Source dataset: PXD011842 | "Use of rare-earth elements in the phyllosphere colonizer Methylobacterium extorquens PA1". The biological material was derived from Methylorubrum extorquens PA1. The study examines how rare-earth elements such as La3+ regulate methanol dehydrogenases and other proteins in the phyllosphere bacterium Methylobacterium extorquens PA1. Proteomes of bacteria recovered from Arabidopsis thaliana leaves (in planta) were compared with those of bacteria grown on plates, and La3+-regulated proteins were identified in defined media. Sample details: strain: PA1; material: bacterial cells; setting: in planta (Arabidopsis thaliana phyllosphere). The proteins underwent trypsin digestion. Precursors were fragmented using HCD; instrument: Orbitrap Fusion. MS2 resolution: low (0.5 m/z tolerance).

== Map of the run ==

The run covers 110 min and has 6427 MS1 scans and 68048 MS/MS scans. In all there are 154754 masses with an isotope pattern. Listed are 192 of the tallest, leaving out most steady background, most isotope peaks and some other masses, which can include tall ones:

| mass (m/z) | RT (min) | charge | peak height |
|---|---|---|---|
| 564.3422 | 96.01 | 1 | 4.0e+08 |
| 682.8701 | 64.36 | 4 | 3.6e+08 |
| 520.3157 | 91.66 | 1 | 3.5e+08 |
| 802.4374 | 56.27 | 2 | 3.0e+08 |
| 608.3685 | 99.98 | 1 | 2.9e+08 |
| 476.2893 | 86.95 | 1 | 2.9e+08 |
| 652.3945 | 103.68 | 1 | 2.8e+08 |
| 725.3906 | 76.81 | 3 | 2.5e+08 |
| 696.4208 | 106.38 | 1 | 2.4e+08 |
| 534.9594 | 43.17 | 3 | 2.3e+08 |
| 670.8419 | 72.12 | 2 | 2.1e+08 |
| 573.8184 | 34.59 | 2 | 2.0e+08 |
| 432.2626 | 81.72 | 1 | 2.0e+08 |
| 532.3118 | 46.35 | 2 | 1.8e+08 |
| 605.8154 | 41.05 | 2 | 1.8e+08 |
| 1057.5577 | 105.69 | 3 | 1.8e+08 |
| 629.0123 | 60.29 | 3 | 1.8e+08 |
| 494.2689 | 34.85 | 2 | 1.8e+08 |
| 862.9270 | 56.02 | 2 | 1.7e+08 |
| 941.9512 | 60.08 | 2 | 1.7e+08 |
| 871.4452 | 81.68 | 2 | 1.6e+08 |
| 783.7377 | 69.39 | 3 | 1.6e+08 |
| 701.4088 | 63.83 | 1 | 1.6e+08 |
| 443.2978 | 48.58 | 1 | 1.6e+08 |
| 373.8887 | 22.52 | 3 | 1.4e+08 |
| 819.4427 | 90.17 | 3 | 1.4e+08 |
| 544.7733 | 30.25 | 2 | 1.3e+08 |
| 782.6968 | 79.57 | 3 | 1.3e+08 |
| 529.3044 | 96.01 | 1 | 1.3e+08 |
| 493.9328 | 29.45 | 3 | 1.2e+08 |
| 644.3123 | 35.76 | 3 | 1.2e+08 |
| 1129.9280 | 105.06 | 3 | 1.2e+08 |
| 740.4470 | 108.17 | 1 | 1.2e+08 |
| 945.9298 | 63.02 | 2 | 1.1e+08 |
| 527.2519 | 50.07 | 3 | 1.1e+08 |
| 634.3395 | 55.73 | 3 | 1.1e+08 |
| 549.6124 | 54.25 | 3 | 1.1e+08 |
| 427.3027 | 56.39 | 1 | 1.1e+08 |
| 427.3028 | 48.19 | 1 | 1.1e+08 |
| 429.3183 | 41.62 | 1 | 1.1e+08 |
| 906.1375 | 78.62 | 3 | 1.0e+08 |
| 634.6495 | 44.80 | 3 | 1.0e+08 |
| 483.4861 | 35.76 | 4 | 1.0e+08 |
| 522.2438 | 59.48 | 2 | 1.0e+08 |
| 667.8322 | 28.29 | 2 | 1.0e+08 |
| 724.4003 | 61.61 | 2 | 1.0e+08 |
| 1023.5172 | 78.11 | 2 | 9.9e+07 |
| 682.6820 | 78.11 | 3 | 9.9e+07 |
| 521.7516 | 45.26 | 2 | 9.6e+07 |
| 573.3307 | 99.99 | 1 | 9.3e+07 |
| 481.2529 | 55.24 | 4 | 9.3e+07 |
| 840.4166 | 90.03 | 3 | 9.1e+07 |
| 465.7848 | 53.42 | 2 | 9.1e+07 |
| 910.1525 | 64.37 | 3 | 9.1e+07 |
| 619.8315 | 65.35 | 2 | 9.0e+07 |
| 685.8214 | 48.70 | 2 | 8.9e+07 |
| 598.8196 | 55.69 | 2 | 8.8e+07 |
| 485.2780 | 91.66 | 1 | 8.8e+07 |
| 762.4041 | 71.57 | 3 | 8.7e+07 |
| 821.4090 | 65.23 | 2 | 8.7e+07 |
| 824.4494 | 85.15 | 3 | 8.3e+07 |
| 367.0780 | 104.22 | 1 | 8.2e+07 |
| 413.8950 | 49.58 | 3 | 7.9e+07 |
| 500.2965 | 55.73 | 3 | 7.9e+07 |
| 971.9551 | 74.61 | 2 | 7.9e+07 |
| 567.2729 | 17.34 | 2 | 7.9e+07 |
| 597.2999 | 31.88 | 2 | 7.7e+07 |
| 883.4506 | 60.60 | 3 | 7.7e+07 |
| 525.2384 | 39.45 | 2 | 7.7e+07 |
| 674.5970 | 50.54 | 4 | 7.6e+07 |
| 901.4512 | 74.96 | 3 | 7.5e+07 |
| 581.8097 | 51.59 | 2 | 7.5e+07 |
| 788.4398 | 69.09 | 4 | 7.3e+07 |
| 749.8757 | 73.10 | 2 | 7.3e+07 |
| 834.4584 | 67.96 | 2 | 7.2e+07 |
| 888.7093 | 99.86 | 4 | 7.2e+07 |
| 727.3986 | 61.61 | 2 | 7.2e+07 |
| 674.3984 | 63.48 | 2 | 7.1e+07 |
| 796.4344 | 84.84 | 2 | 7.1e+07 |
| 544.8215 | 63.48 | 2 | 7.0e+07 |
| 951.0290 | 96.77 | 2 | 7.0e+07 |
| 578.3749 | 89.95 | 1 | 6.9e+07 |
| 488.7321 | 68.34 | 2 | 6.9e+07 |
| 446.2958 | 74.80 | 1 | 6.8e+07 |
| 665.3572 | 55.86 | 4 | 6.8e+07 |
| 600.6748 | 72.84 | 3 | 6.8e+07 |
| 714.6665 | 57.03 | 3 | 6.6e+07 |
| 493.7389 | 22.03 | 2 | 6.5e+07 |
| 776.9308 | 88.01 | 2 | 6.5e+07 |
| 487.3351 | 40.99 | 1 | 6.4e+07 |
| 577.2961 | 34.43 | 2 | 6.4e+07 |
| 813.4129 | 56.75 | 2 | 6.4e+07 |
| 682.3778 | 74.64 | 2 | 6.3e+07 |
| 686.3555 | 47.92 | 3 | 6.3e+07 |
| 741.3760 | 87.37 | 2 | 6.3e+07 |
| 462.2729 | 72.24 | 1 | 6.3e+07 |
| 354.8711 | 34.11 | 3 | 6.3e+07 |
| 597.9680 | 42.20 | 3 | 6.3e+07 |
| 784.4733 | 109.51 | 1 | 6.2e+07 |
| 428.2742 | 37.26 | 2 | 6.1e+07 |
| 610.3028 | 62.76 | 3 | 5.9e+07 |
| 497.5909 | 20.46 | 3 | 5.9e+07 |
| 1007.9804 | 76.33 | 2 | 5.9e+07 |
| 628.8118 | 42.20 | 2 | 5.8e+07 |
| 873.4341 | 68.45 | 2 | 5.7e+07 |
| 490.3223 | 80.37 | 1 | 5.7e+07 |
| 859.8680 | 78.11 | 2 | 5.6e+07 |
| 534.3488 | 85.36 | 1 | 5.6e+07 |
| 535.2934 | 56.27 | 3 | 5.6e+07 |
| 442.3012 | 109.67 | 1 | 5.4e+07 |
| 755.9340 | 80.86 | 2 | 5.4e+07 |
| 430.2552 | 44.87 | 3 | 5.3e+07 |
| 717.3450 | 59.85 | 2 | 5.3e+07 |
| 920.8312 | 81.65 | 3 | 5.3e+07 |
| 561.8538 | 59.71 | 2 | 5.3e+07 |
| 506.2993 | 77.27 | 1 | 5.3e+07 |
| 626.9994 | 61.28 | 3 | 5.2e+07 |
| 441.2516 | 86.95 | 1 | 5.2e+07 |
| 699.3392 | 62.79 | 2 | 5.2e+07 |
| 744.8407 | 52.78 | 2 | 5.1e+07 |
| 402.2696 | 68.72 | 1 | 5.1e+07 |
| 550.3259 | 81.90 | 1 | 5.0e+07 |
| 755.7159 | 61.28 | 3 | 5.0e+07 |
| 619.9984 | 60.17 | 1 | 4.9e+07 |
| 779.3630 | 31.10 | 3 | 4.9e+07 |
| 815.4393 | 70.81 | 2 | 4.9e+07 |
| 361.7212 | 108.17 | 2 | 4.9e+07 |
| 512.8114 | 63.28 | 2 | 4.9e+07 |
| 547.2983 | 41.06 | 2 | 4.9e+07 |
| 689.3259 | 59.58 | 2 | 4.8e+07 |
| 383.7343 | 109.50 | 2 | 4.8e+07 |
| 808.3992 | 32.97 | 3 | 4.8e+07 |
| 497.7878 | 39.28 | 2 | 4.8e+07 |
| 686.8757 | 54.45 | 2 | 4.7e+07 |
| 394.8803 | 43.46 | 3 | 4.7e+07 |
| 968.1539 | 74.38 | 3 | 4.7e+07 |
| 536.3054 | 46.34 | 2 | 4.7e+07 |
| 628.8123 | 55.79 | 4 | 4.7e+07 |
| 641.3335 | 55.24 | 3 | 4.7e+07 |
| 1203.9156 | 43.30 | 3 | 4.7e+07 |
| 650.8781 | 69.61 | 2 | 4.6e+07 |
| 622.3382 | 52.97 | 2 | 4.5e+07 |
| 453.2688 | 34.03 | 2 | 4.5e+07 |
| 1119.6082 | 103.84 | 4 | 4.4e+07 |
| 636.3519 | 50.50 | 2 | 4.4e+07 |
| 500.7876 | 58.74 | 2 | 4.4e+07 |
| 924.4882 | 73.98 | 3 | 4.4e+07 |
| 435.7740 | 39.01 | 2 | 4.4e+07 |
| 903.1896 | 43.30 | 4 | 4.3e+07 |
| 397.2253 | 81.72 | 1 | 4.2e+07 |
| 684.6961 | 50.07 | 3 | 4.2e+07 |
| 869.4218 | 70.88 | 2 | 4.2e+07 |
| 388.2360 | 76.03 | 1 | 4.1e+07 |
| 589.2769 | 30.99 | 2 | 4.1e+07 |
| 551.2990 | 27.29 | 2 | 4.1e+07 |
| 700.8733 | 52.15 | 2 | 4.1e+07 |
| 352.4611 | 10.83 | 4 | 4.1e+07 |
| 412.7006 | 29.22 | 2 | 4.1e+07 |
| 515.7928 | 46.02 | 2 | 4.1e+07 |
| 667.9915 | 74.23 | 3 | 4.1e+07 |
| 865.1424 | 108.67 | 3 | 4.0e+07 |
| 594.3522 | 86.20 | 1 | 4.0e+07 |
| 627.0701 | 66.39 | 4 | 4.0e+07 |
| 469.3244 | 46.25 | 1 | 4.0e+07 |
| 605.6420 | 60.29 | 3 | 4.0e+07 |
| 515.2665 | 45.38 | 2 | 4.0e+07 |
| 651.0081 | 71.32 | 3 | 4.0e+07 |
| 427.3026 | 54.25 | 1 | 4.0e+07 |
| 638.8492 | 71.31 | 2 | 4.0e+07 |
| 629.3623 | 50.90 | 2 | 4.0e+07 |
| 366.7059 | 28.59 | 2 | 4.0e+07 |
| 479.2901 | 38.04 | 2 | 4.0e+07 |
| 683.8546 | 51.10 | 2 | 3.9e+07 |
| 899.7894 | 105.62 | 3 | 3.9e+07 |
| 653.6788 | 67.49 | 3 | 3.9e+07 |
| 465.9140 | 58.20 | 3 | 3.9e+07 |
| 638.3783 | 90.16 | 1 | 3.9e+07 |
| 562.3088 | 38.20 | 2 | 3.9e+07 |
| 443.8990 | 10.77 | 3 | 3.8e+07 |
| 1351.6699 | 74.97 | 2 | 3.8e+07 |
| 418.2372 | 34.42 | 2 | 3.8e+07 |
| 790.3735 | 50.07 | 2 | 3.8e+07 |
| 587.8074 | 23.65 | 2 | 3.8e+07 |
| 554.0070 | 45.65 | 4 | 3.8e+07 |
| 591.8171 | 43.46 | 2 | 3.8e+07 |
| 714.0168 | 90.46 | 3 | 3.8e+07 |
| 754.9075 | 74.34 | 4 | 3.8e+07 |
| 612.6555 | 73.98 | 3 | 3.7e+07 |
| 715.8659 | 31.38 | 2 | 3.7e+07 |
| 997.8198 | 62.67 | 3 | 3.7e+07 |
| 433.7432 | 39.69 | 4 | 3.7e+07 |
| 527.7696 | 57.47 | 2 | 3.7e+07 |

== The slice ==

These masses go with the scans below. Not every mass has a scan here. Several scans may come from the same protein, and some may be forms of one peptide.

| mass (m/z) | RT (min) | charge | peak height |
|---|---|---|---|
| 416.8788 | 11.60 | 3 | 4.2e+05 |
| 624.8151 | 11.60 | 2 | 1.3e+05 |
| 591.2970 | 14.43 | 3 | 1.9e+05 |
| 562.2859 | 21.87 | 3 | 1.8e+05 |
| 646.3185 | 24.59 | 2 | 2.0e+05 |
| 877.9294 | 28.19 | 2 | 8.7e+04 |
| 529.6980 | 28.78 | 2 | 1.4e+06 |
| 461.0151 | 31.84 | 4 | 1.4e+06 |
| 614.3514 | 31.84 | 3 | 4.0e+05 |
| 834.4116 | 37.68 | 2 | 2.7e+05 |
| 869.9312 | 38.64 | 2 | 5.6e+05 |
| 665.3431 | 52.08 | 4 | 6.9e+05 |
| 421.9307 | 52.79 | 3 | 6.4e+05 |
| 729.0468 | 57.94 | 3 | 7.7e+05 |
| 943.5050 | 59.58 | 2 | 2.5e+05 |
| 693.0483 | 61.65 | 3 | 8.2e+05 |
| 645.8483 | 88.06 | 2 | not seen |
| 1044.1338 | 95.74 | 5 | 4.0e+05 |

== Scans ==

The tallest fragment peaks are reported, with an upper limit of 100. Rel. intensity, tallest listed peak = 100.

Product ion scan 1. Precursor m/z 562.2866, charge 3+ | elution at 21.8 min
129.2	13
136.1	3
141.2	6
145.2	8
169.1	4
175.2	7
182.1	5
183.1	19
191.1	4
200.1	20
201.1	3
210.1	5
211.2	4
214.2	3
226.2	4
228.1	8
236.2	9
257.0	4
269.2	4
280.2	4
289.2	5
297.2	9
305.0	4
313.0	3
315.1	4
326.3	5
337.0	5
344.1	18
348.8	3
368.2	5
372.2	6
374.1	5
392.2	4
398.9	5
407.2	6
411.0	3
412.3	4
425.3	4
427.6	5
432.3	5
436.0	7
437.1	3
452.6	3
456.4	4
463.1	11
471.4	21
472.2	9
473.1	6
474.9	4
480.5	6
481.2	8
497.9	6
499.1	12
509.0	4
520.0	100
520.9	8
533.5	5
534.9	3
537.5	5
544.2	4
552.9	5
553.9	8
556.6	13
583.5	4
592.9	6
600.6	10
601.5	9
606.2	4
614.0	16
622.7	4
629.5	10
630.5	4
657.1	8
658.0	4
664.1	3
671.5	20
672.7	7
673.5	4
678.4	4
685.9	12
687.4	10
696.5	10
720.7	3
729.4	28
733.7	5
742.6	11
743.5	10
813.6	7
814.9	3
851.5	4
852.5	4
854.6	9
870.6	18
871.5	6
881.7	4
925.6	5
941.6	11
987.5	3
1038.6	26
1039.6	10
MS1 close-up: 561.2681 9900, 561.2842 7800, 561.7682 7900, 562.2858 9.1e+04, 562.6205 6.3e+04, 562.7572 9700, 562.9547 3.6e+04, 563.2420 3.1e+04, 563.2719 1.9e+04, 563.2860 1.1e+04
Call: QVSGSGMPAGAAAEPAKR
Match probability: 99%
Not ruled out: -
Protein: Cytochrome b (BK022_01660, A0A1S1P505, Methylorubrum extorquens)
Fragment ions:
y(11)^2 520.0
y(16)^2 729.4
y(11) 1038.6
y(4) or y(10)^2 471.4
y(6) 671.5
a(2) 200.1
y(9) 870.6
y(13)^2 614.0
precursor-H2O^3 556.6
y(15)^2 685.9
y(10) 941.6
y(7) 742.6
b(7)-H2O 629.5
y(11) isotope 1039.6
y(5) 600.6
b(3)-H2O 297.2
y(4)^2 236.2
b(2) 228.1
y(1) 175.2
y(8) 813.6
y(9)^2 436.0
y(6) isotope 672.7
b(4) 372.2
y(9) isotope 871.5
b(7)-H2O isotope 630.5

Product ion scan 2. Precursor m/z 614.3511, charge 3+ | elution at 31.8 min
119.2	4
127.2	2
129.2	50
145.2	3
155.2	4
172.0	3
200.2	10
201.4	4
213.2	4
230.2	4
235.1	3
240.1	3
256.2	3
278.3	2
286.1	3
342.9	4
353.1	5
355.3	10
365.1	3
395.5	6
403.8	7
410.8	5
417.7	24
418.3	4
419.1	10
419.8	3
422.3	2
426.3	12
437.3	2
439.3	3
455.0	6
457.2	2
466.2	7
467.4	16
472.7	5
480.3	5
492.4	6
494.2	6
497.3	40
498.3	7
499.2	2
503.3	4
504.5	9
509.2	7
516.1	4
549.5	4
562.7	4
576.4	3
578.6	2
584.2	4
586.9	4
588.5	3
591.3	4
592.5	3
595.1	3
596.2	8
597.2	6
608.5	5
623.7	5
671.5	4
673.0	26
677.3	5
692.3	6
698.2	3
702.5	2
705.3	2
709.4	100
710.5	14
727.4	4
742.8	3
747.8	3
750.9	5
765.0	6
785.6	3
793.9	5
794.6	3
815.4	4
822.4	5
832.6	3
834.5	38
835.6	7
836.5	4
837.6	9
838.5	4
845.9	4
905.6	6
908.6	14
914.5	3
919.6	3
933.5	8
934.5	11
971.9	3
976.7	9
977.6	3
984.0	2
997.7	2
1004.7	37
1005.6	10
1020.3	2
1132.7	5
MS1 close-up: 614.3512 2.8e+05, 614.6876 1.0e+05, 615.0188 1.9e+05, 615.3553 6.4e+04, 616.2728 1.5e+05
Call: LARPAPVEVAKPDAPGPR
Match probability: 99%
Not ruled out: -
Protein: DUF983 domain-containing protein (Mchl_4592, B7KPX3, Methylorubrum extorquens)
Fragment ions:
y(7) 709.4
y(5) 497.3
b(8) 834.5
b(10) 1004.7
b(13)^2 673.0
b(8)^2 417.7
b(9)^2 467.4
y(9) 908.6
y(7) isotope 710.5
y(4) 426.3
b(10) isotope 1005.6
y(8)^2 419.1
y(7)^2 355.3
y(8) 837.6
y(10)^2 504.5
b(9) 933.5
b(8) isotope 835.6
b(5) 509.2
y(5) isotope 498.3
b(11) 1132.7
y(8) isotope 838.5

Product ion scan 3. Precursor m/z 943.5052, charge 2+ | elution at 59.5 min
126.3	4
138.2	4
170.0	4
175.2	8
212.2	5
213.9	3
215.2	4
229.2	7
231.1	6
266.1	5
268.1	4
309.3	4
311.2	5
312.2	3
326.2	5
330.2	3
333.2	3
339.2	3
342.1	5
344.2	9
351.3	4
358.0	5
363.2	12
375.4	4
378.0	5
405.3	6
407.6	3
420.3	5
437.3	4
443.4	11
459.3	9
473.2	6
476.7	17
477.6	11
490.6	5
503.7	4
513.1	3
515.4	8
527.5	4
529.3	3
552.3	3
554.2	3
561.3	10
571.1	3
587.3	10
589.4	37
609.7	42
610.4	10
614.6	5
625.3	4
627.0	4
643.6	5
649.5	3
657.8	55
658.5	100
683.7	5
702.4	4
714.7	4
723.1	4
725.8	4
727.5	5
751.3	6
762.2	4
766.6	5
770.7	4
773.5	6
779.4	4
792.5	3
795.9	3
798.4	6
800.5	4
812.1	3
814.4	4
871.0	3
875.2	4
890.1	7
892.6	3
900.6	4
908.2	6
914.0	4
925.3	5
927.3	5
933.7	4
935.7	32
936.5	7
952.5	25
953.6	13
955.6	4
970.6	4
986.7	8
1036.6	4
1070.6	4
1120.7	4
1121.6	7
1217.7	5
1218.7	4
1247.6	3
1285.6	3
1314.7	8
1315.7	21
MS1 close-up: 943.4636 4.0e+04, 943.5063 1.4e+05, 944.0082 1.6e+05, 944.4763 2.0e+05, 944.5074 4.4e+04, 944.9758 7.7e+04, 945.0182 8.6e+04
Call: LTEVEPPPAPGPGEVQIR
Match probability: 99%
Not ruled out: -
Protein: Zinc-binding dehydrogenase (KEC54_26065, A0AAX3WEH0, Methylorubrum extorquens)
Fragment ions:
y(13)^2 657.8
y(12)^2 609.7
y(9) 952.5
y(9)^2 476.7
y(9) isotope 953.6
b(4) 443.4
y(11)^2 561.3
b(3) 344.2
y(4) 515.4
y(13) 1314.7
y(1) 175.2
y(7) 798.4
y(12) 1217.7
b(7) 766.6
b(3)-H2O 326.2
y(11) 1120.7
y(12) isotope 1218.7
b(2) 215.2
b(11)-H2O 1070.6
b(5)-H2O 554.2

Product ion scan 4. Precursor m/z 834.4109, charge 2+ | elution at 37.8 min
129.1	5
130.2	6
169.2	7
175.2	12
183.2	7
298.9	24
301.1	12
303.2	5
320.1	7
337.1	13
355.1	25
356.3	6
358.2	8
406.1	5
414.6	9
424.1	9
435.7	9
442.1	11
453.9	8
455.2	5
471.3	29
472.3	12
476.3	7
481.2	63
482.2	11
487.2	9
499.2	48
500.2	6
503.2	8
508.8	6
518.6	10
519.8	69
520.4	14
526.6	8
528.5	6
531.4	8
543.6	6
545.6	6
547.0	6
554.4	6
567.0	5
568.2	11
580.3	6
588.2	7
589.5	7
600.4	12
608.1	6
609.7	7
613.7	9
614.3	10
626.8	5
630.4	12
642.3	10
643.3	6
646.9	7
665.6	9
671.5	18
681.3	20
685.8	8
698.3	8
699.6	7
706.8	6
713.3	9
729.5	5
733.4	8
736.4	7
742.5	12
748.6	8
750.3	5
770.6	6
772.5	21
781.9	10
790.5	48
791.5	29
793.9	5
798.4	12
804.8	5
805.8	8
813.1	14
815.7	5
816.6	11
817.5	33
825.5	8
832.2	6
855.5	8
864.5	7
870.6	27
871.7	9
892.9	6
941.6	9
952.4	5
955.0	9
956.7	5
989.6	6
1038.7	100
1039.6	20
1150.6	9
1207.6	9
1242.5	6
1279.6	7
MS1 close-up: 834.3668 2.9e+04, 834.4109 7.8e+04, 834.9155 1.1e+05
Relative to scan 1, the neutral mass is about 17.03 Da lighter. Shared peaks include that scan's y(7), y(9), y(9)^2, y(10), y(11), y(11)^2, y(15)^2 and y(16)^2. Shifted by that mass: scan 1's b(4) to 355.1.
Call: [-17.0265]-QVSGSGMPAGAAAEPAKR
Match probability: 99%
Not ruled out: -
Protein: Cytochrome b (BK022_01660, A0A1S1P505, Methylorubrum extorquens)
Fragment ions:
y(11) 1038.7
y(11)^2 519.8
b(6)-H2O 481.2
b(6) 499.2
y(4) 471.3
y(9) 870.6
b(4) 355.1
y(11) isotope 1039.6
y(6) 671.5
b(4)-H2O 337.1
y(7) 742.5
y(1) 175.2
b(7) 630.4
y(4) isotope 472.3
b(9) 798.4
y(5) 600.4
b(5) 442.1
y(9)^2 435.7
b(5)-H2O 424.1
y(9) isotope 871.7
y(10) 941.6
y(15)^2 685.8
b(10) 855.5
precursor-H2O^2 825.5
a(2) 183.2
b(6) isotope 500.2
y(2) 303.2
y(16)^2 729.5

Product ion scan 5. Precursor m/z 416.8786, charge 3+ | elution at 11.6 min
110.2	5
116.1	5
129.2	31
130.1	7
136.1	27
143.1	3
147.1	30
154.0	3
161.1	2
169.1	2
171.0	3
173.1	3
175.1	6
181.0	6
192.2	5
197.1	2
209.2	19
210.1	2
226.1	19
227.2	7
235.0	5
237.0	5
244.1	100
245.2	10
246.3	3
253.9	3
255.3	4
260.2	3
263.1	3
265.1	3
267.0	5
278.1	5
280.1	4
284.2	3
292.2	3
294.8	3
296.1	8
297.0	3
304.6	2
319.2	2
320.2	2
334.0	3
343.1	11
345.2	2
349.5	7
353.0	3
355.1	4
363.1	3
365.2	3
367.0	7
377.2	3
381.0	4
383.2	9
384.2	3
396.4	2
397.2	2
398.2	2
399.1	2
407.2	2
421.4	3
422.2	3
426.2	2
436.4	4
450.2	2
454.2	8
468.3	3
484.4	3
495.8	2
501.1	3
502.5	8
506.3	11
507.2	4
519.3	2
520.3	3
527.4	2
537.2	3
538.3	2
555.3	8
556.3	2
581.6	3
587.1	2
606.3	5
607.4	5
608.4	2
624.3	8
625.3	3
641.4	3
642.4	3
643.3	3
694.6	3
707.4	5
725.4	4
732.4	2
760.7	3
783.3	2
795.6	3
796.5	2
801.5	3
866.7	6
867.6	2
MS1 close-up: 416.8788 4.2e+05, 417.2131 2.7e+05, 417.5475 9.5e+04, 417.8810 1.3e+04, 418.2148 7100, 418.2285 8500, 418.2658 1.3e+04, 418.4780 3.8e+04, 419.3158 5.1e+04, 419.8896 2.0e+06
Call: SSAHATSTYVPK
Match probability: 99%
Not ruled out: -
Protein: Cytochrome b (BK022_01660, A0A1S1P505, Methylorubrum extorquens)
Fragment ions:
y(2) 244.1
y(1)-H2O 129.2
y(1) 147.1
immonium Y 136.1
y(2)-H2O 226.1
y(3) 343.1
y(4) 506.3
b(4) 383.2
b(6) 555.3
b(5) 454.2
b(7)-H2O 624.3
b(2) 175.1
y(4) isotope 507.2
b(4) isotope 384.2
b(7) 642.4
b(7)-H2O isotope 625.3
b(6) isotope 556.3

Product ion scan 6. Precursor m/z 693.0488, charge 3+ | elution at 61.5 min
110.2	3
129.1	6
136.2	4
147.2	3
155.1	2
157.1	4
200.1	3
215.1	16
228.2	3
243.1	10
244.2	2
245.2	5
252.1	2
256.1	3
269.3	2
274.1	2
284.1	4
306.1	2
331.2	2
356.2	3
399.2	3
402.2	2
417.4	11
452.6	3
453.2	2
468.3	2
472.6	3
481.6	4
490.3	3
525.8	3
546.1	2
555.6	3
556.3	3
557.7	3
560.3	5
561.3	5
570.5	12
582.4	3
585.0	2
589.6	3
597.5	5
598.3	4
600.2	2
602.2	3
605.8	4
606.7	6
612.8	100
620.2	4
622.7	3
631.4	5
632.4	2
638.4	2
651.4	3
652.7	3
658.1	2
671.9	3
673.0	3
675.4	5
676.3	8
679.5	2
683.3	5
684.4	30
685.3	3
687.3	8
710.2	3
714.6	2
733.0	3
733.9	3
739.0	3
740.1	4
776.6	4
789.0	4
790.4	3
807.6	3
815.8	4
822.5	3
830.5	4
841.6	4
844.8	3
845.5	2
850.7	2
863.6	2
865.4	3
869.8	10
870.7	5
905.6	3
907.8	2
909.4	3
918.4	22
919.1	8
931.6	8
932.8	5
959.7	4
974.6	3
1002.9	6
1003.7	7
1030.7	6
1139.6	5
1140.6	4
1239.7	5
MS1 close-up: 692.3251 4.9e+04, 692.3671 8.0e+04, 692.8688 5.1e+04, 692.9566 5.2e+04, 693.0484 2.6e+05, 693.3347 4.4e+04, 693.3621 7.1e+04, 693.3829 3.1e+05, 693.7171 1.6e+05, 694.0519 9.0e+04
Call: LEPGESILVHAGGSGIGTAAIK
Match probability: 99%
Not ruled out: -
Protein: Zinc-binding dehydrogenase (KEC54_26065, A0AAX3WEH0, Methylorubrum extorquens)
Fragment ions:
y(20)^3 612.8
y(20)^2 918.4
a(2) 215.1
y(13)^2 570.5
y(19)^2 869.8
b(2) 243.1
y(11) 931.6
y(15)^2 676.3
y(6) 560.3
y(11) isotope 932.8
y(13) 1139.6
y(13) isotope 1140.6
y(1) 147.2
y(3) 331.2
y(4) 402.2

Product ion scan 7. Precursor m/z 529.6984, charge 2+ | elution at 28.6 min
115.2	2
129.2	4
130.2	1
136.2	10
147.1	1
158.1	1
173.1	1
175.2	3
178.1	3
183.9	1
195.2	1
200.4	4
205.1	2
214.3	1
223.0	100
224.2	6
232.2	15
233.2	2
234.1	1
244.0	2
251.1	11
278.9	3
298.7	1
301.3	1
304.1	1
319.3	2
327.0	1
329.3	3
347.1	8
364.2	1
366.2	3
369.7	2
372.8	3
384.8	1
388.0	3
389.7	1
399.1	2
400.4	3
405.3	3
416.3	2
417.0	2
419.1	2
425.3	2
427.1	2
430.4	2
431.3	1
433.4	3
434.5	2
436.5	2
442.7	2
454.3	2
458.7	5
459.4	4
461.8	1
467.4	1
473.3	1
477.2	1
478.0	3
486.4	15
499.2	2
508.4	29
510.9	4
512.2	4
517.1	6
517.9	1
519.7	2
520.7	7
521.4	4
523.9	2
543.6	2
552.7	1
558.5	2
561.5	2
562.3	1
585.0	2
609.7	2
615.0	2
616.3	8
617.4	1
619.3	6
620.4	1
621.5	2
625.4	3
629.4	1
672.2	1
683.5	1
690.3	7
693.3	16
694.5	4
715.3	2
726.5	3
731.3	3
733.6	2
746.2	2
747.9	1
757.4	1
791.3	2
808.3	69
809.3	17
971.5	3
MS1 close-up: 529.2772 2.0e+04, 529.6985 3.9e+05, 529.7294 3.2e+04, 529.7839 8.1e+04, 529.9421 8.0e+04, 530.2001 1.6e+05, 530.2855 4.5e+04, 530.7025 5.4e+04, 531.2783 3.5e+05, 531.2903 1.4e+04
Call: no reliable match

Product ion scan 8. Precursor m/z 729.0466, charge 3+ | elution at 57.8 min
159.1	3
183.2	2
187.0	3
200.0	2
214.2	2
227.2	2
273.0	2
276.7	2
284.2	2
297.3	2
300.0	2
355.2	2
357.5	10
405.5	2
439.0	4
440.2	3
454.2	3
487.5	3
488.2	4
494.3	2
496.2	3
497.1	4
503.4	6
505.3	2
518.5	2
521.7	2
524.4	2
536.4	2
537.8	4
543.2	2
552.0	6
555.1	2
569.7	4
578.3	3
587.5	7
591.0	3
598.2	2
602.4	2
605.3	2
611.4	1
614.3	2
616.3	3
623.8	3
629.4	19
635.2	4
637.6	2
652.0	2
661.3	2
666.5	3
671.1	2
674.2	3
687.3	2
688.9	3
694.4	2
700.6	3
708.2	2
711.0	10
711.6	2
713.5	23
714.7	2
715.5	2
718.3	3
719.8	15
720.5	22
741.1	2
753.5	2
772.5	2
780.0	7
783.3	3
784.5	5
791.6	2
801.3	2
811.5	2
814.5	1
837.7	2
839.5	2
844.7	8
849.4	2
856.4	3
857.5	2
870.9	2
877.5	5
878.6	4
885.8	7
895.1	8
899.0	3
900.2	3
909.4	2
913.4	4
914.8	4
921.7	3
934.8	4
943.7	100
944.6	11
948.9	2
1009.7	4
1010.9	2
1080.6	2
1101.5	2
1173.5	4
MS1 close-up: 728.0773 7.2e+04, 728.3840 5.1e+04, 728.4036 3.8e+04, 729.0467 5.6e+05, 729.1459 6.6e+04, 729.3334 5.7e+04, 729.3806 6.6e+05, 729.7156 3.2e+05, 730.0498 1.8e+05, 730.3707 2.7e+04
Call: DAIPTETRYEPQAPLSVAAR
Match probability: 99%
Not ruled out: -
Protein: DUF983 domain-containing protein (Mchl_4592, B7KPX3, Methylorubrum extorquens)
Fragment ions:
y(17)^2 943.7
y(7) 713.5
y(13)-H2O^2 720.5
y(7)^2 357.5
y(15)^2 844.7
y(16)^2 895.1
y(14)^2 780.0
y(5) 503.4
y(8) 784.5
y(10) 1009.7
b(2) 187.0
y(6) 616.3
y(7) isotope 714.7

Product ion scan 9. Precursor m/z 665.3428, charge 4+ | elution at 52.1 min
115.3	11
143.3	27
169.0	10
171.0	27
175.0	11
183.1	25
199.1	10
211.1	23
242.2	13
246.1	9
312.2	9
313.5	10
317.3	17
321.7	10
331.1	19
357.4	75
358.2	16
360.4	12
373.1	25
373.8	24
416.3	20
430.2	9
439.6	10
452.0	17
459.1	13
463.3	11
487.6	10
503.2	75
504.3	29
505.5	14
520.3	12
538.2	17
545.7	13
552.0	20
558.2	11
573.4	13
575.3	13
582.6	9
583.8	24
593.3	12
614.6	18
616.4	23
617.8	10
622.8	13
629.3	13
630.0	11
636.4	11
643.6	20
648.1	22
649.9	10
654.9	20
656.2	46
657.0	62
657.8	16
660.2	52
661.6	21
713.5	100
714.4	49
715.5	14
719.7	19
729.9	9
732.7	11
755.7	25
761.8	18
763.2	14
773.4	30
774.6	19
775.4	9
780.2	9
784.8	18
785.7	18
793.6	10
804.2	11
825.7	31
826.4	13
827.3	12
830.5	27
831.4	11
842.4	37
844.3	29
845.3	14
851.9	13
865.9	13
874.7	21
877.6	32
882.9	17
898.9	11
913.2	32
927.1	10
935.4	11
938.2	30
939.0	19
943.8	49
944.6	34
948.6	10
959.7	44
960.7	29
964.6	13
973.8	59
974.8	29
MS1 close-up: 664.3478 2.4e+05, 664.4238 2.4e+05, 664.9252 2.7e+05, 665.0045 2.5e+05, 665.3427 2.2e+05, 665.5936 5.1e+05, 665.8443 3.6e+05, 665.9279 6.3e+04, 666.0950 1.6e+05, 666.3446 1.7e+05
Against scan 8, this peptide measures about 473.22 Da heavier. Recurring here: that scan's y(5), y(6), y(7), y(7)^2, y(14)^2 and y(17)^2. Moved by the same mass: that scan's b(2) to 660.2 (b(6) here).
Call: TDTRDAIPTETRYEPQAPLSVAAR
Match probability: 99%
Not ruled out: -
Protein: DUF983 domain-containing protein (Mchl_4592, B7KPX3, Methylorubrum extorquens)
Fragment ions:
y(7) 713.5
y(7)^2 357.4
y(5) 503.2
b(17)^2 973.8
b(6) 660.2
y(17)^2 943.8
y(7) isotope 714.4
b(14)^2 825.7
b(16)^2 938.2
b(7) 773.4
y(5) isotope 504.3
y(6) 616.4
y(4) 416.3
y(3) 317.3
y(1) 175.0
b(2)-H2O 199.1
y(14)^2 780.2
y(2) 246.1

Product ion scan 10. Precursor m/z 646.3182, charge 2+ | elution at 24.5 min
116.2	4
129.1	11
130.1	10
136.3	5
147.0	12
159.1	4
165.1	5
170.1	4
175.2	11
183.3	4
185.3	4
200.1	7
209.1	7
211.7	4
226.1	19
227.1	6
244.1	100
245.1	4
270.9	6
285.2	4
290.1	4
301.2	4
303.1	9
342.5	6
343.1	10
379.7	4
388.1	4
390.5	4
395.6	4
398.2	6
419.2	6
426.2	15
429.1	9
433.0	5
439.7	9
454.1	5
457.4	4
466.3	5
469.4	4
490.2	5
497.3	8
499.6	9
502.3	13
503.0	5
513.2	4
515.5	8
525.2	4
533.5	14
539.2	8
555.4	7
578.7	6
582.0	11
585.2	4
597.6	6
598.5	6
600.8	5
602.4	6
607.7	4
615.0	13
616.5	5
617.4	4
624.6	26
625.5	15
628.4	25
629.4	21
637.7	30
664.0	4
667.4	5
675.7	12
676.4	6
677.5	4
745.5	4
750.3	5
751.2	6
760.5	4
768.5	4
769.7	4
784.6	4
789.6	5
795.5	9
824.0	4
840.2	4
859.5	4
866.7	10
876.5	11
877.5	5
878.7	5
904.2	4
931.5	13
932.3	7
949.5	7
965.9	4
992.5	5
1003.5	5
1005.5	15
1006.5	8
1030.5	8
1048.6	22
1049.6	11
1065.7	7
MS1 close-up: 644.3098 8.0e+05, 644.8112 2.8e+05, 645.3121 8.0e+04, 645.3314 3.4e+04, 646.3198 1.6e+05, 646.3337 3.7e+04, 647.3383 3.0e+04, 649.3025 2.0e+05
Call: no peptide assigned

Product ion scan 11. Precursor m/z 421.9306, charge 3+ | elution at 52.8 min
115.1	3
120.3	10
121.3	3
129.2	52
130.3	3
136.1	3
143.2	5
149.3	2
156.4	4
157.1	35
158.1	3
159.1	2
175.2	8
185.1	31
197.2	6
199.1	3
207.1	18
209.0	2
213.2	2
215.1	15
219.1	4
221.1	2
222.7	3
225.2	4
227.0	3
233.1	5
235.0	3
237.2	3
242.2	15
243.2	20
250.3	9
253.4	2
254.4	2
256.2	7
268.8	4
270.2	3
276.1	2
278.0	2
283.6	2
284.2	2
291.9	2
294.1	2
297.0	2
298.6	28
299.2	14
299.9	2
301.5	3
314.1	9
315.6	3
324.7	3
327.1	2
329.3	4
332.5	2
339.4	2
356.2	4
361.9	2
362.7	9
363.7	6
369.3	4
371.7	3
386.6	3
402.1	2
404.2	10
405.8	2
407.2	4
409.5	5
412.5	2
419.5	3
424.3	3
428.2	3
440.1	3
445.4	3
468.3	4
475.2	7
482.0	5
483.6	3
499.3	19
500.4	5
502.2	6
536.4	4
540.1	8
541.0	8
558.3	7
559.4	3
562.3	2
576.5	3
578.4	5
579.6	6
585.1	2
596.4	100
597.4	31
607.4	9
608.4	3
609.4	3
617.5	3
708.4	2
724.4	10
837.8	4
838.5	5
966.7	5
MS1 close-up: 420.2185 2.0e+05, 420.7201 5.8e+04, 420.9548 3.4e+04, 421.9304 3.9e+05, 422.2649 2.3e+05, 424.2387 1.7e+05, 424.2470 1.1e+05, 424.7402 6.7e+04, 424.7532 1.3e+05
Call: LALELKPPGVAR
Match probability: 99%
Not ruled out: -
Protein: Ribonuclease H (rnhA, A9W185, Methylorubrum extorquens)
Fragment ions:
y(6) 596.4
a(2) or y(1)-H2O 157.1
y(6) isotope 597.4
b(2) 185.1
y(6)^2 298.6
y(5) 499.3
y(7)^3 242.2
y(7) 724.4
y(7)^2 362.7
y(5)^2 250.3
y(1) 175.2
y(5) isotope 500.4
a(3) 270.2

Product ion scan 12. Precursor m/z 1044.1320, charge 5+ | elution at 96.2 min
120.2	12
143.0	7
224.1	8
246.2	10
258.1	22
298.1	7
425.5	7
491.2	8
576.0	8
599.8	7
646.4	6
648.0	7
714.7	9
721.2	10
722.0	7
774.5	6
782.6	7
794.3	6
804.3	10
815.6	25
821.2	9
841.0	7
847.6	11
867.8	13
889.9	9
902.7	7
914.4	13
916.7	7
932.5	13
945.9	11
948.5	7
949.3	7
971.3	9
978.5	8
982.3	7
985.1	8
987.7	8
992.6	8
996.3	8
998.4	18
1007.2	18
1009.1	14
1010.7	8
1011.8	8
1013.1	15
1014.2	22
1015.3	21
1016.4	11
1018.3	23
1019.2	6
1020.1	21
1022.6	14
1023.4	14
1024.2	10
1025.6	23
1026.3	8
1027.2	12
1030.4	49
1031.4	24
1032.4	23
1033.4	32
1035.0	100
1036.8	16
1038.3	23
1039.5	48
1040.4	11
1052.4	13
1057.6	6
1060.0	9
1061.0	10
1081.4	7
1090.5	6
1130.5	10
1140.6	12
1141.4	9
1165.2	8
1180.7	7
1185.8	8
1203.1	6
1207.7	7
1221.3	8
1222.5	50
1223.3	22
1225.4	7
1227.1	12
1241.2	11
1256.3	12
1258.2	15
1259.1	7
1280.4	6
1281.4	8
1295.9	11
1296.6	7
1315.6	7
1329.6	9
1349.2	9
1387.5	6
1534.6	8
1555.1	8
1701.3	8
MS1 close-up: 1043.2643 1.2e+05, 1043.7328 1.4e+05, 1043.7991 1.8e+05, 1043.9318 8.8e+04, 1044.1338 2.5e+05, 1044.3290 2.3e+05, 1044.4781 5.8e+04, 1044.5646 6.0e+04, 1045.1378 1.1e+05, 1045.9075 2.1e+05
Call: unidentified

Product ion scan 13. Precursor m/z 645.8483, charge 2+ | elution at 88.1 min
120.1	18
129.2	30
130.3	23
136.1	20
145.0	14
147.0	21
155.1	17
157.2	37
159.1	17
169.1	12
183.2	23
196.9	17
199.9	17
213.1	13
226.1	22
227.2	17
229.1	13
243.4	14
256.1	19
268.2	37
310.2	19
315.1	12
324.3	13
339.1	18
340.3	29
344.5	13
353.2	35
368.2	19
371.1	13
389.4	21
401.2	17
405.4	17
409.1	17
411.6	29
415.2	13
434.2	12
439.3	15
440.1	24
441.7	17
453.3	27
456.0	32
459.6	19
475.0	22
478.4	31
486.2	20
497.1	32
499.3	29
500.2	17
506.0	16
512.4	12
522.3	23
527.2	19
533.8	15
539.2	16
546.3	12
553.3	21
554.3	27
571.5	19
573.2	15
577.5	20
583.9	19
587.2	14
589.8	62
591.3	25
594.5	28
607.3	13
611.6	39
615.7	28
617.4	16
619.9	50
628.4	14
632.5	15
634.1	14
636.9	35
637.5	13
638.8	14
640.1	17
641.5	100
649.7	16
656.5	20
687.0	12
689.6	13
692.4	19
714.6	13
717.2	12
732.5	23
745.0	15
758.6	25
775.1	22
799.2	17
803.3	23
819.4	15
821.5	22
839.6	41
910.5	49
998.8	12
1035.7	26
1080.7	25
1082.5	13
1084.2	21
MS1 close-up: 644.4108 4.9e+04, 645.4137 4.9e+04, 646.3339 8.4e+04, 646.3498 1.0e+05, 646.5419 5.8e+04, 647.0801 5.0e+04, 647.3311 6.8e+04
Call: LPGLAFLDSAMR
Match probability: 90%
Not ruled out: -
Protein: aminodeoxychorismate synthase (pabB, A0AAX3WEC8, Methylorubrum extorquens)
Fragment ions:
y(11)^2 589.8
y(8) 910.5
y(7) 839.6
b(3) 268.2
y(1)-H2O 157.2
precursor-H2O^2 636.9
y(8)^2 456.0
y(10) 1080.7
a(2) 183.2
y(6) 692.4
immonium F 120.1

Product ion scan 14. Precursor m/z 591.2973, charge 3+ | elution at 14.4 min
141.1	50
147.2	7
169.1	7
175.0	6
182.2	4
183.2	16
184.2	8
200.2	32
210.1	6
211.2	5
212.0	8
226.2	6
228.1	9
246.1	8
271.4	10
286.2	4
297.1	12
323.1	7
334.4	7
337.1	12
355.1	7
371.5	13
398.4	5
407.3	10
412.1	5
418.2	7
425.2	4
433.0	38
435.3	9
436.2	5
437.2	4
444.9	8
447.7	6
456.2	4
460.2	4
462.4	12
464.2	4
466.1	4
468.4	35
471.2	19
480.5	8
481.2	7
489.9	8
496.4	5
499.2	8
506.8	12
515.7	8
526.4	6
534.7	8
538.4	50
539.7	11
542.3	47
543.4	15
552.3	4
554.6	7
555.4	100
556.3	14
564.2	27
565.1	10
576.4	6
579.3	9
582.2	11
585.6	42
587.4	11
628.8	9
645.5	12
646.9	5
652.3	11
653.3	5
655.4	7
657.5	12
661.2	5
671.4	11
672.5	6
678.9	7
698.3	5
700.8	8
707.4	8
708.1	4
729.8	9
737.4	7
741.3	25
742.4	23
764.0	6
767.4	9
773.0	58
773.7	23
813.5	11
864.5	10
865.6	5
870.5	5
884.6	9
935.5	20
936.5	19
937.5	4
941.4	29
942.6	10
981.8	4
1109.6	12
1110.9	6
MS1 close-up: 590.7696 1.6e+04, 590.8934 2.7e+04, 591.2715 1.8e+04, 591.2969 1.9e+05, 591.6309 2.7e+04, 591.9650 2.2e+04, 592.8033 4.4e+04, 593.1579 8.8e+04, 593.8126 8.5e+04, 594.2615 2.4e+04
Against scan 1, the neutral mass is about 87.03 Da heavier. Recurring here: that scan's b(2). Shifted by that mass, divided by the ion's charge: scan 1's y(13)^2 to 657.5 (y(14)^2 here), y(15)^2 to 729.8 (y(16)^2 here), y(16)^2 to 773.0 (y(17)^2 here).
Call: QVSGSGM[+15.9949]PAGAAAEPAKRA
Match probability: 99%
Not ruled out: -
Protein: Cytochrome b (BK022_01660, A0A1S1P505, Methylorubrum extorquens)
Fragment ions:
y(12)^2 555.4
y(17)^2 773.0
y(5) 542.3
precursor-H2O^3 585.6
a(2) 200.2
y(10) 941.4
y(10)^2 or b(11)-H2O^2 471.2
y(5) isotope 543.4
y(12) 1109.6
y(11)^2 or b(12)-H2O^2 506.8
y(14)^2 657.5
b(3)-H2O 297.1
y(8) or y(18)-H2O^2 813.5
y(6) 671.4
b(9)-H2O^2 or y(8)^2 407.3
y(10) isotope 942.6
y(13)^2 628.8
b(2) 228.1
y(9) 884.6
y(16)^2 729.8
b(6)-NH3 499.2
b(12)^2 or y(17)^3 515.7
y(15)^2 700.8
y(2) 246.1
b(4)-NH3 355.1
b(2)-H2O 210.1
y(6) isotope 672.5

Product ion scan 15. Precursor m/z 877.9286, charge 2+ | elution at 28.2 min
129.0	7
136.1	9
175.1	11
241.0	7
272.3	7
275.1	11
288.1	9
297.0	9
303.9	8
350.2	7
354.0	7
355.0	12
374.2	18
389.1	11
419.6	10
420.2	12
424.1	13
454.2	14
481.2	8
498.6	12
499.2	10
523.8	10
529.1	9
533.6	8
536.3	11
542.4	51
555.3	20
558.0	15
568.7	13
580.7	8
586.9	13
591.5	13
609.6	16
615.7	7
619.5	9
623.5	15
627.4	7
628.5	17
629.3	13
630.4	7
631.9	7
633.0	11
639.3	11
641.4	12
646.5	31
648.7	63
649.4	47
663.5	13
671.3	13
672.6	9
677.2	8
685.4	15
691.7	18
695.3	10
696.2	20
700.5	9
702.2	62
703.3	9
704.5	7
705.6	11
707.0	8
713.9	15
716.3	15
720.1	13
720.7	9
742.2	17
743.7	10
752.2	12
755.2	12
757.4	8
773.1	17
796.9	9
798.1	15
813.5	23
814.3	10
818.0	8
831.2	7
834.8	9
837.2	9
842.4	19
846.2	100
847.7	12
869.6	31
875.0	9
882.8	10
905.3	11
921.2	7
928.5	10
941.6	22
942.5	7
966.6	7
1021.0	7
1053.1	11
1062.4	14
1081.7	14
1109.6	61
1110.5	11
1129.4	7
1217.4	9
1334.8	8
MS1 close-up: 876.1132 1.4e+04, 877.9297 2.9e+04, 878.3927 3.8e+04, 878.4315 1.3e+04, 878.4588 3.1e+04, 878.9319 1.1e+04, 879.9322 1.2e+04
Compared with scan 14, the neutral mass is about 17.03 Da lighter. Recurring here: that scan's y(5), y(6), y(10), y(12), y(12)^2 and y(17)^2.
Call: [-17.0265]-QVSGSGM[+15.9949]PAGAAAEPAKRA
Match probability: 99%
Not ruled out: -
Protein: Cytochrome b (BK022_01660, A0A1S1P505, Methylorubrum extorquens)
Fragment ions:
y(12) 1109.6
y(5) 542.4
y(8) 813.5
y(10) 941.6
y(12)^2 555.3
y(3) 374.2
y(17)^2 773.1
y(6) 671.3
y(12) isotope 1110.5
b(6) 499.2
b(6)-H2O 481.2

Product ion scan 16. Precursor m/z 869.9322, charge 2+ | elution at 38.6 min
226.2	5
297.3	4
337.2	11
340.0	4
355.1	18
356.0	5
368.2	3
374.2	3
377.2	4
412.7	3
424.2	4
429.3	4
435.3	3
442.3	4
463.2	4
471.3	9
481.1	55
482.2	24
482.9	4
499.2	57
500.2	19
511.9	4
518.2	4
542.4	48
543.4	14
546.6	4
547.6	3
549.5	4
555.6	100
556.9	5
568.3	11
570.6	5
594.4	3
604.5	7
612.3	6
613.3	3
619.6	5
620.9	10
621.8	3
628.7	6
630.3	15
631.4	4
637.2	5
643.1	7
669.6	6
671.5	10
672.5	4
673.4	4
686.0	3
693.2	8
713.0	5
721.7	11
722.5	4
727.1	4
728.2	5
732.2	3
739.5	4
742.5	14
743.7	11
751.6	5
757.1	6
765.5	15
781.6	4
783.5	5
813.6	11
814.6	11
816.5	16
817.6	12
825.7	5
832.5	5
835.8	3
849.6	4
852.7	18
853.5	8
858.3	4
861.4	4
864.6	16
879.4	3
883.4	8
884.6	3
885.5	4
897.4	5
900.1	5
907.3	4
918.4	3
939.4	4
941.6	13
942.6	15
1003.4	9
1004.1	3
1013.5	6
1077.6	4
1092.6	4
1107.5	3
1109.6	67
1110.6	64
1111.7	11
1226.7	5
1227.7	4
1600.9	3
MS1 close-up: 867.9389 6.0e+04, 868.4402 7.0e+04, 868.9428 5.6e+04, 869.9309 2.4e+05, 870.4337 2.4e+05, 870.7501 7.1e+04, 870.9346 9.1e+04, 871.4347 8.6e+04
Compared with scan 15, the neutral mass is about 15.99 Da lighter. Shared peaks include that scan's b(6), y(3), y(5), y(6), y(8), y(10), y(12) and y(12)^2.
Call: [-17.0265]-QVSGSGMPAGAAAEPAKRA
Match probability: 99%
Not ruled out: -
Protein: Cytochrome b (BK022_01660, A0A1S1P505, Methylorubrum extorquens)
Fragment ions:
y(12)^2 555.6
y(12) 1109.6
b(6) 499.2
b(6)-H2O 481.1
y(5) 542.4
b(6) isotope 500.2
b(4) 355.1
b(18)-H2O^2 816.5
b(7) 630.3
y(5) isotope 543.4
y(7) 742.5
y(10) 941.6
b(4)-H2O 337.2
y(16)^2 721.7
y(18)^2 814.6
y(8) 813.6
y(6) 671.5
y(13)^2 620.9
y(10)^2 or a(6) 471.3
b(7)-H2O 612.3
b(4) isotope 356.0
b(5)-H2O 424.2
y(6) isotope 672.5
b(5) 442.3
b(7) isotope 631.4
y(12)-NH3 1092.6
y(3) 374.2

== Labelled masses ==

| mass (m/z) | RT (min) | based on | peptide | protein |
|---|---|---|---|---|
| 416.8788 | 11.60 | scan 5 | SSAHATSTYVPK | Cytochrome b (A0A1S1P505) |
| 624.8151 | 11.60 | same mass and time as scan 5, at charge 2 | SSAHATSTYVPK | Cytochrome b (A0A1S1P505) |
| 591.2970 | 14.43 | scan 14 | QVSGSGM[+15.9949]PAGAAAEPAKRA | Cytochrome b (A0A1S1P505) |
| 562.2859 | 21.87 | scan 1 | QVSGSGMPAGAAAEPAKR | Cytochrome b (A0A1S1P505) |
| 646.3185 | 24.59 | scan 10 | unknown | - |
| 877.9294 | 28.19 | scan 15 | [-17.0265]-QVSGSGM[+15.9949]PAGAAAEPAKRA | Cytochrome b (A0A1S1P505) |
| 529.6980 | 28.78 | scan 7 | unknown | - |
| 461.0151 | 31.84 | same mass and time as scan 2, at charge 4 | LARPAPVEVAKPDAPGPR | DUF983 domain-containing protein (B7KPX3) |
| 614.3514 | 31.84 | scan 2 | LARPAPVEVAKPDAPGPR | DUF983 domain-containing protein (B7KPX3) |
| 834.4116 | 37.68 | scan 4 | [-17.0265]-QVSGSGMPAGAAAEPAKR | Cytochrome b (A0A1S1P505) |
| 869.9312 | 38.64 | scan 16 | [-17.0265]-QVSGSGMPAGAAAEPAKRA | Cytochrome b (A0A1S1P505) |
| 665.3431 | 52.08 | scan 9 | TDTRDAIPTETRYEPQAPLSVAAR | DUF983 domain-containing protein (B7KPX3) |
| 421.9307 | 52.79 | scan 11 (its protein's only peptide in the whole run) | LALELKPPGVAR | rnhA (rests on one peptide) |
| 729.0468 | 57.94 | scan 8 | DAIPTETRYEPQAPLSVAAR | DUF983 domain-containing protein (B7KPX3) |
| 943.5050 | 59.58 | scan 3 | LTEVEPPPAPGPGEVQIR | Zinc-binding dehydrogenase (A0AAX3WEH0) |
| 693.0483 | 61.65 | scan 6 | LEPGESILVHAGGSGIGTAAIK | Zinc-binding dehydrogenase (A0AAX3WEH0) |
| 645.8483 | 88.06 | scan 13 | LPGLAFLDSAMR | pabB |
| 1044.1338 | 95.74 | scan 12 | unknown | - |

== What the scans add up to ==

- Scans 1, 4, 5, 14, 15 and 16: 3 peptides of Cytochrome b (BK022_01660, A0A1S1P505, Methylorubrum extorquens). These scans cover residues 2-13 and 412-430 of its 430 residues.
- Scans 2, 8 and 9: 3 peptides of DUF983 domain-containing protein (Mchl_4592, B7KPX3, Methylorubrum extorquens). These scans cover residues 2-25 and 130-147 of its 147 residues.
- Scans 3 and 6: 2 peptides of Zinc-binding dehydrogenase (KEC54_26065, A0AAX3WEH0, Methylorubrum extorquens). These scans cover residues 14-31 and 163-184 of its 340 residues.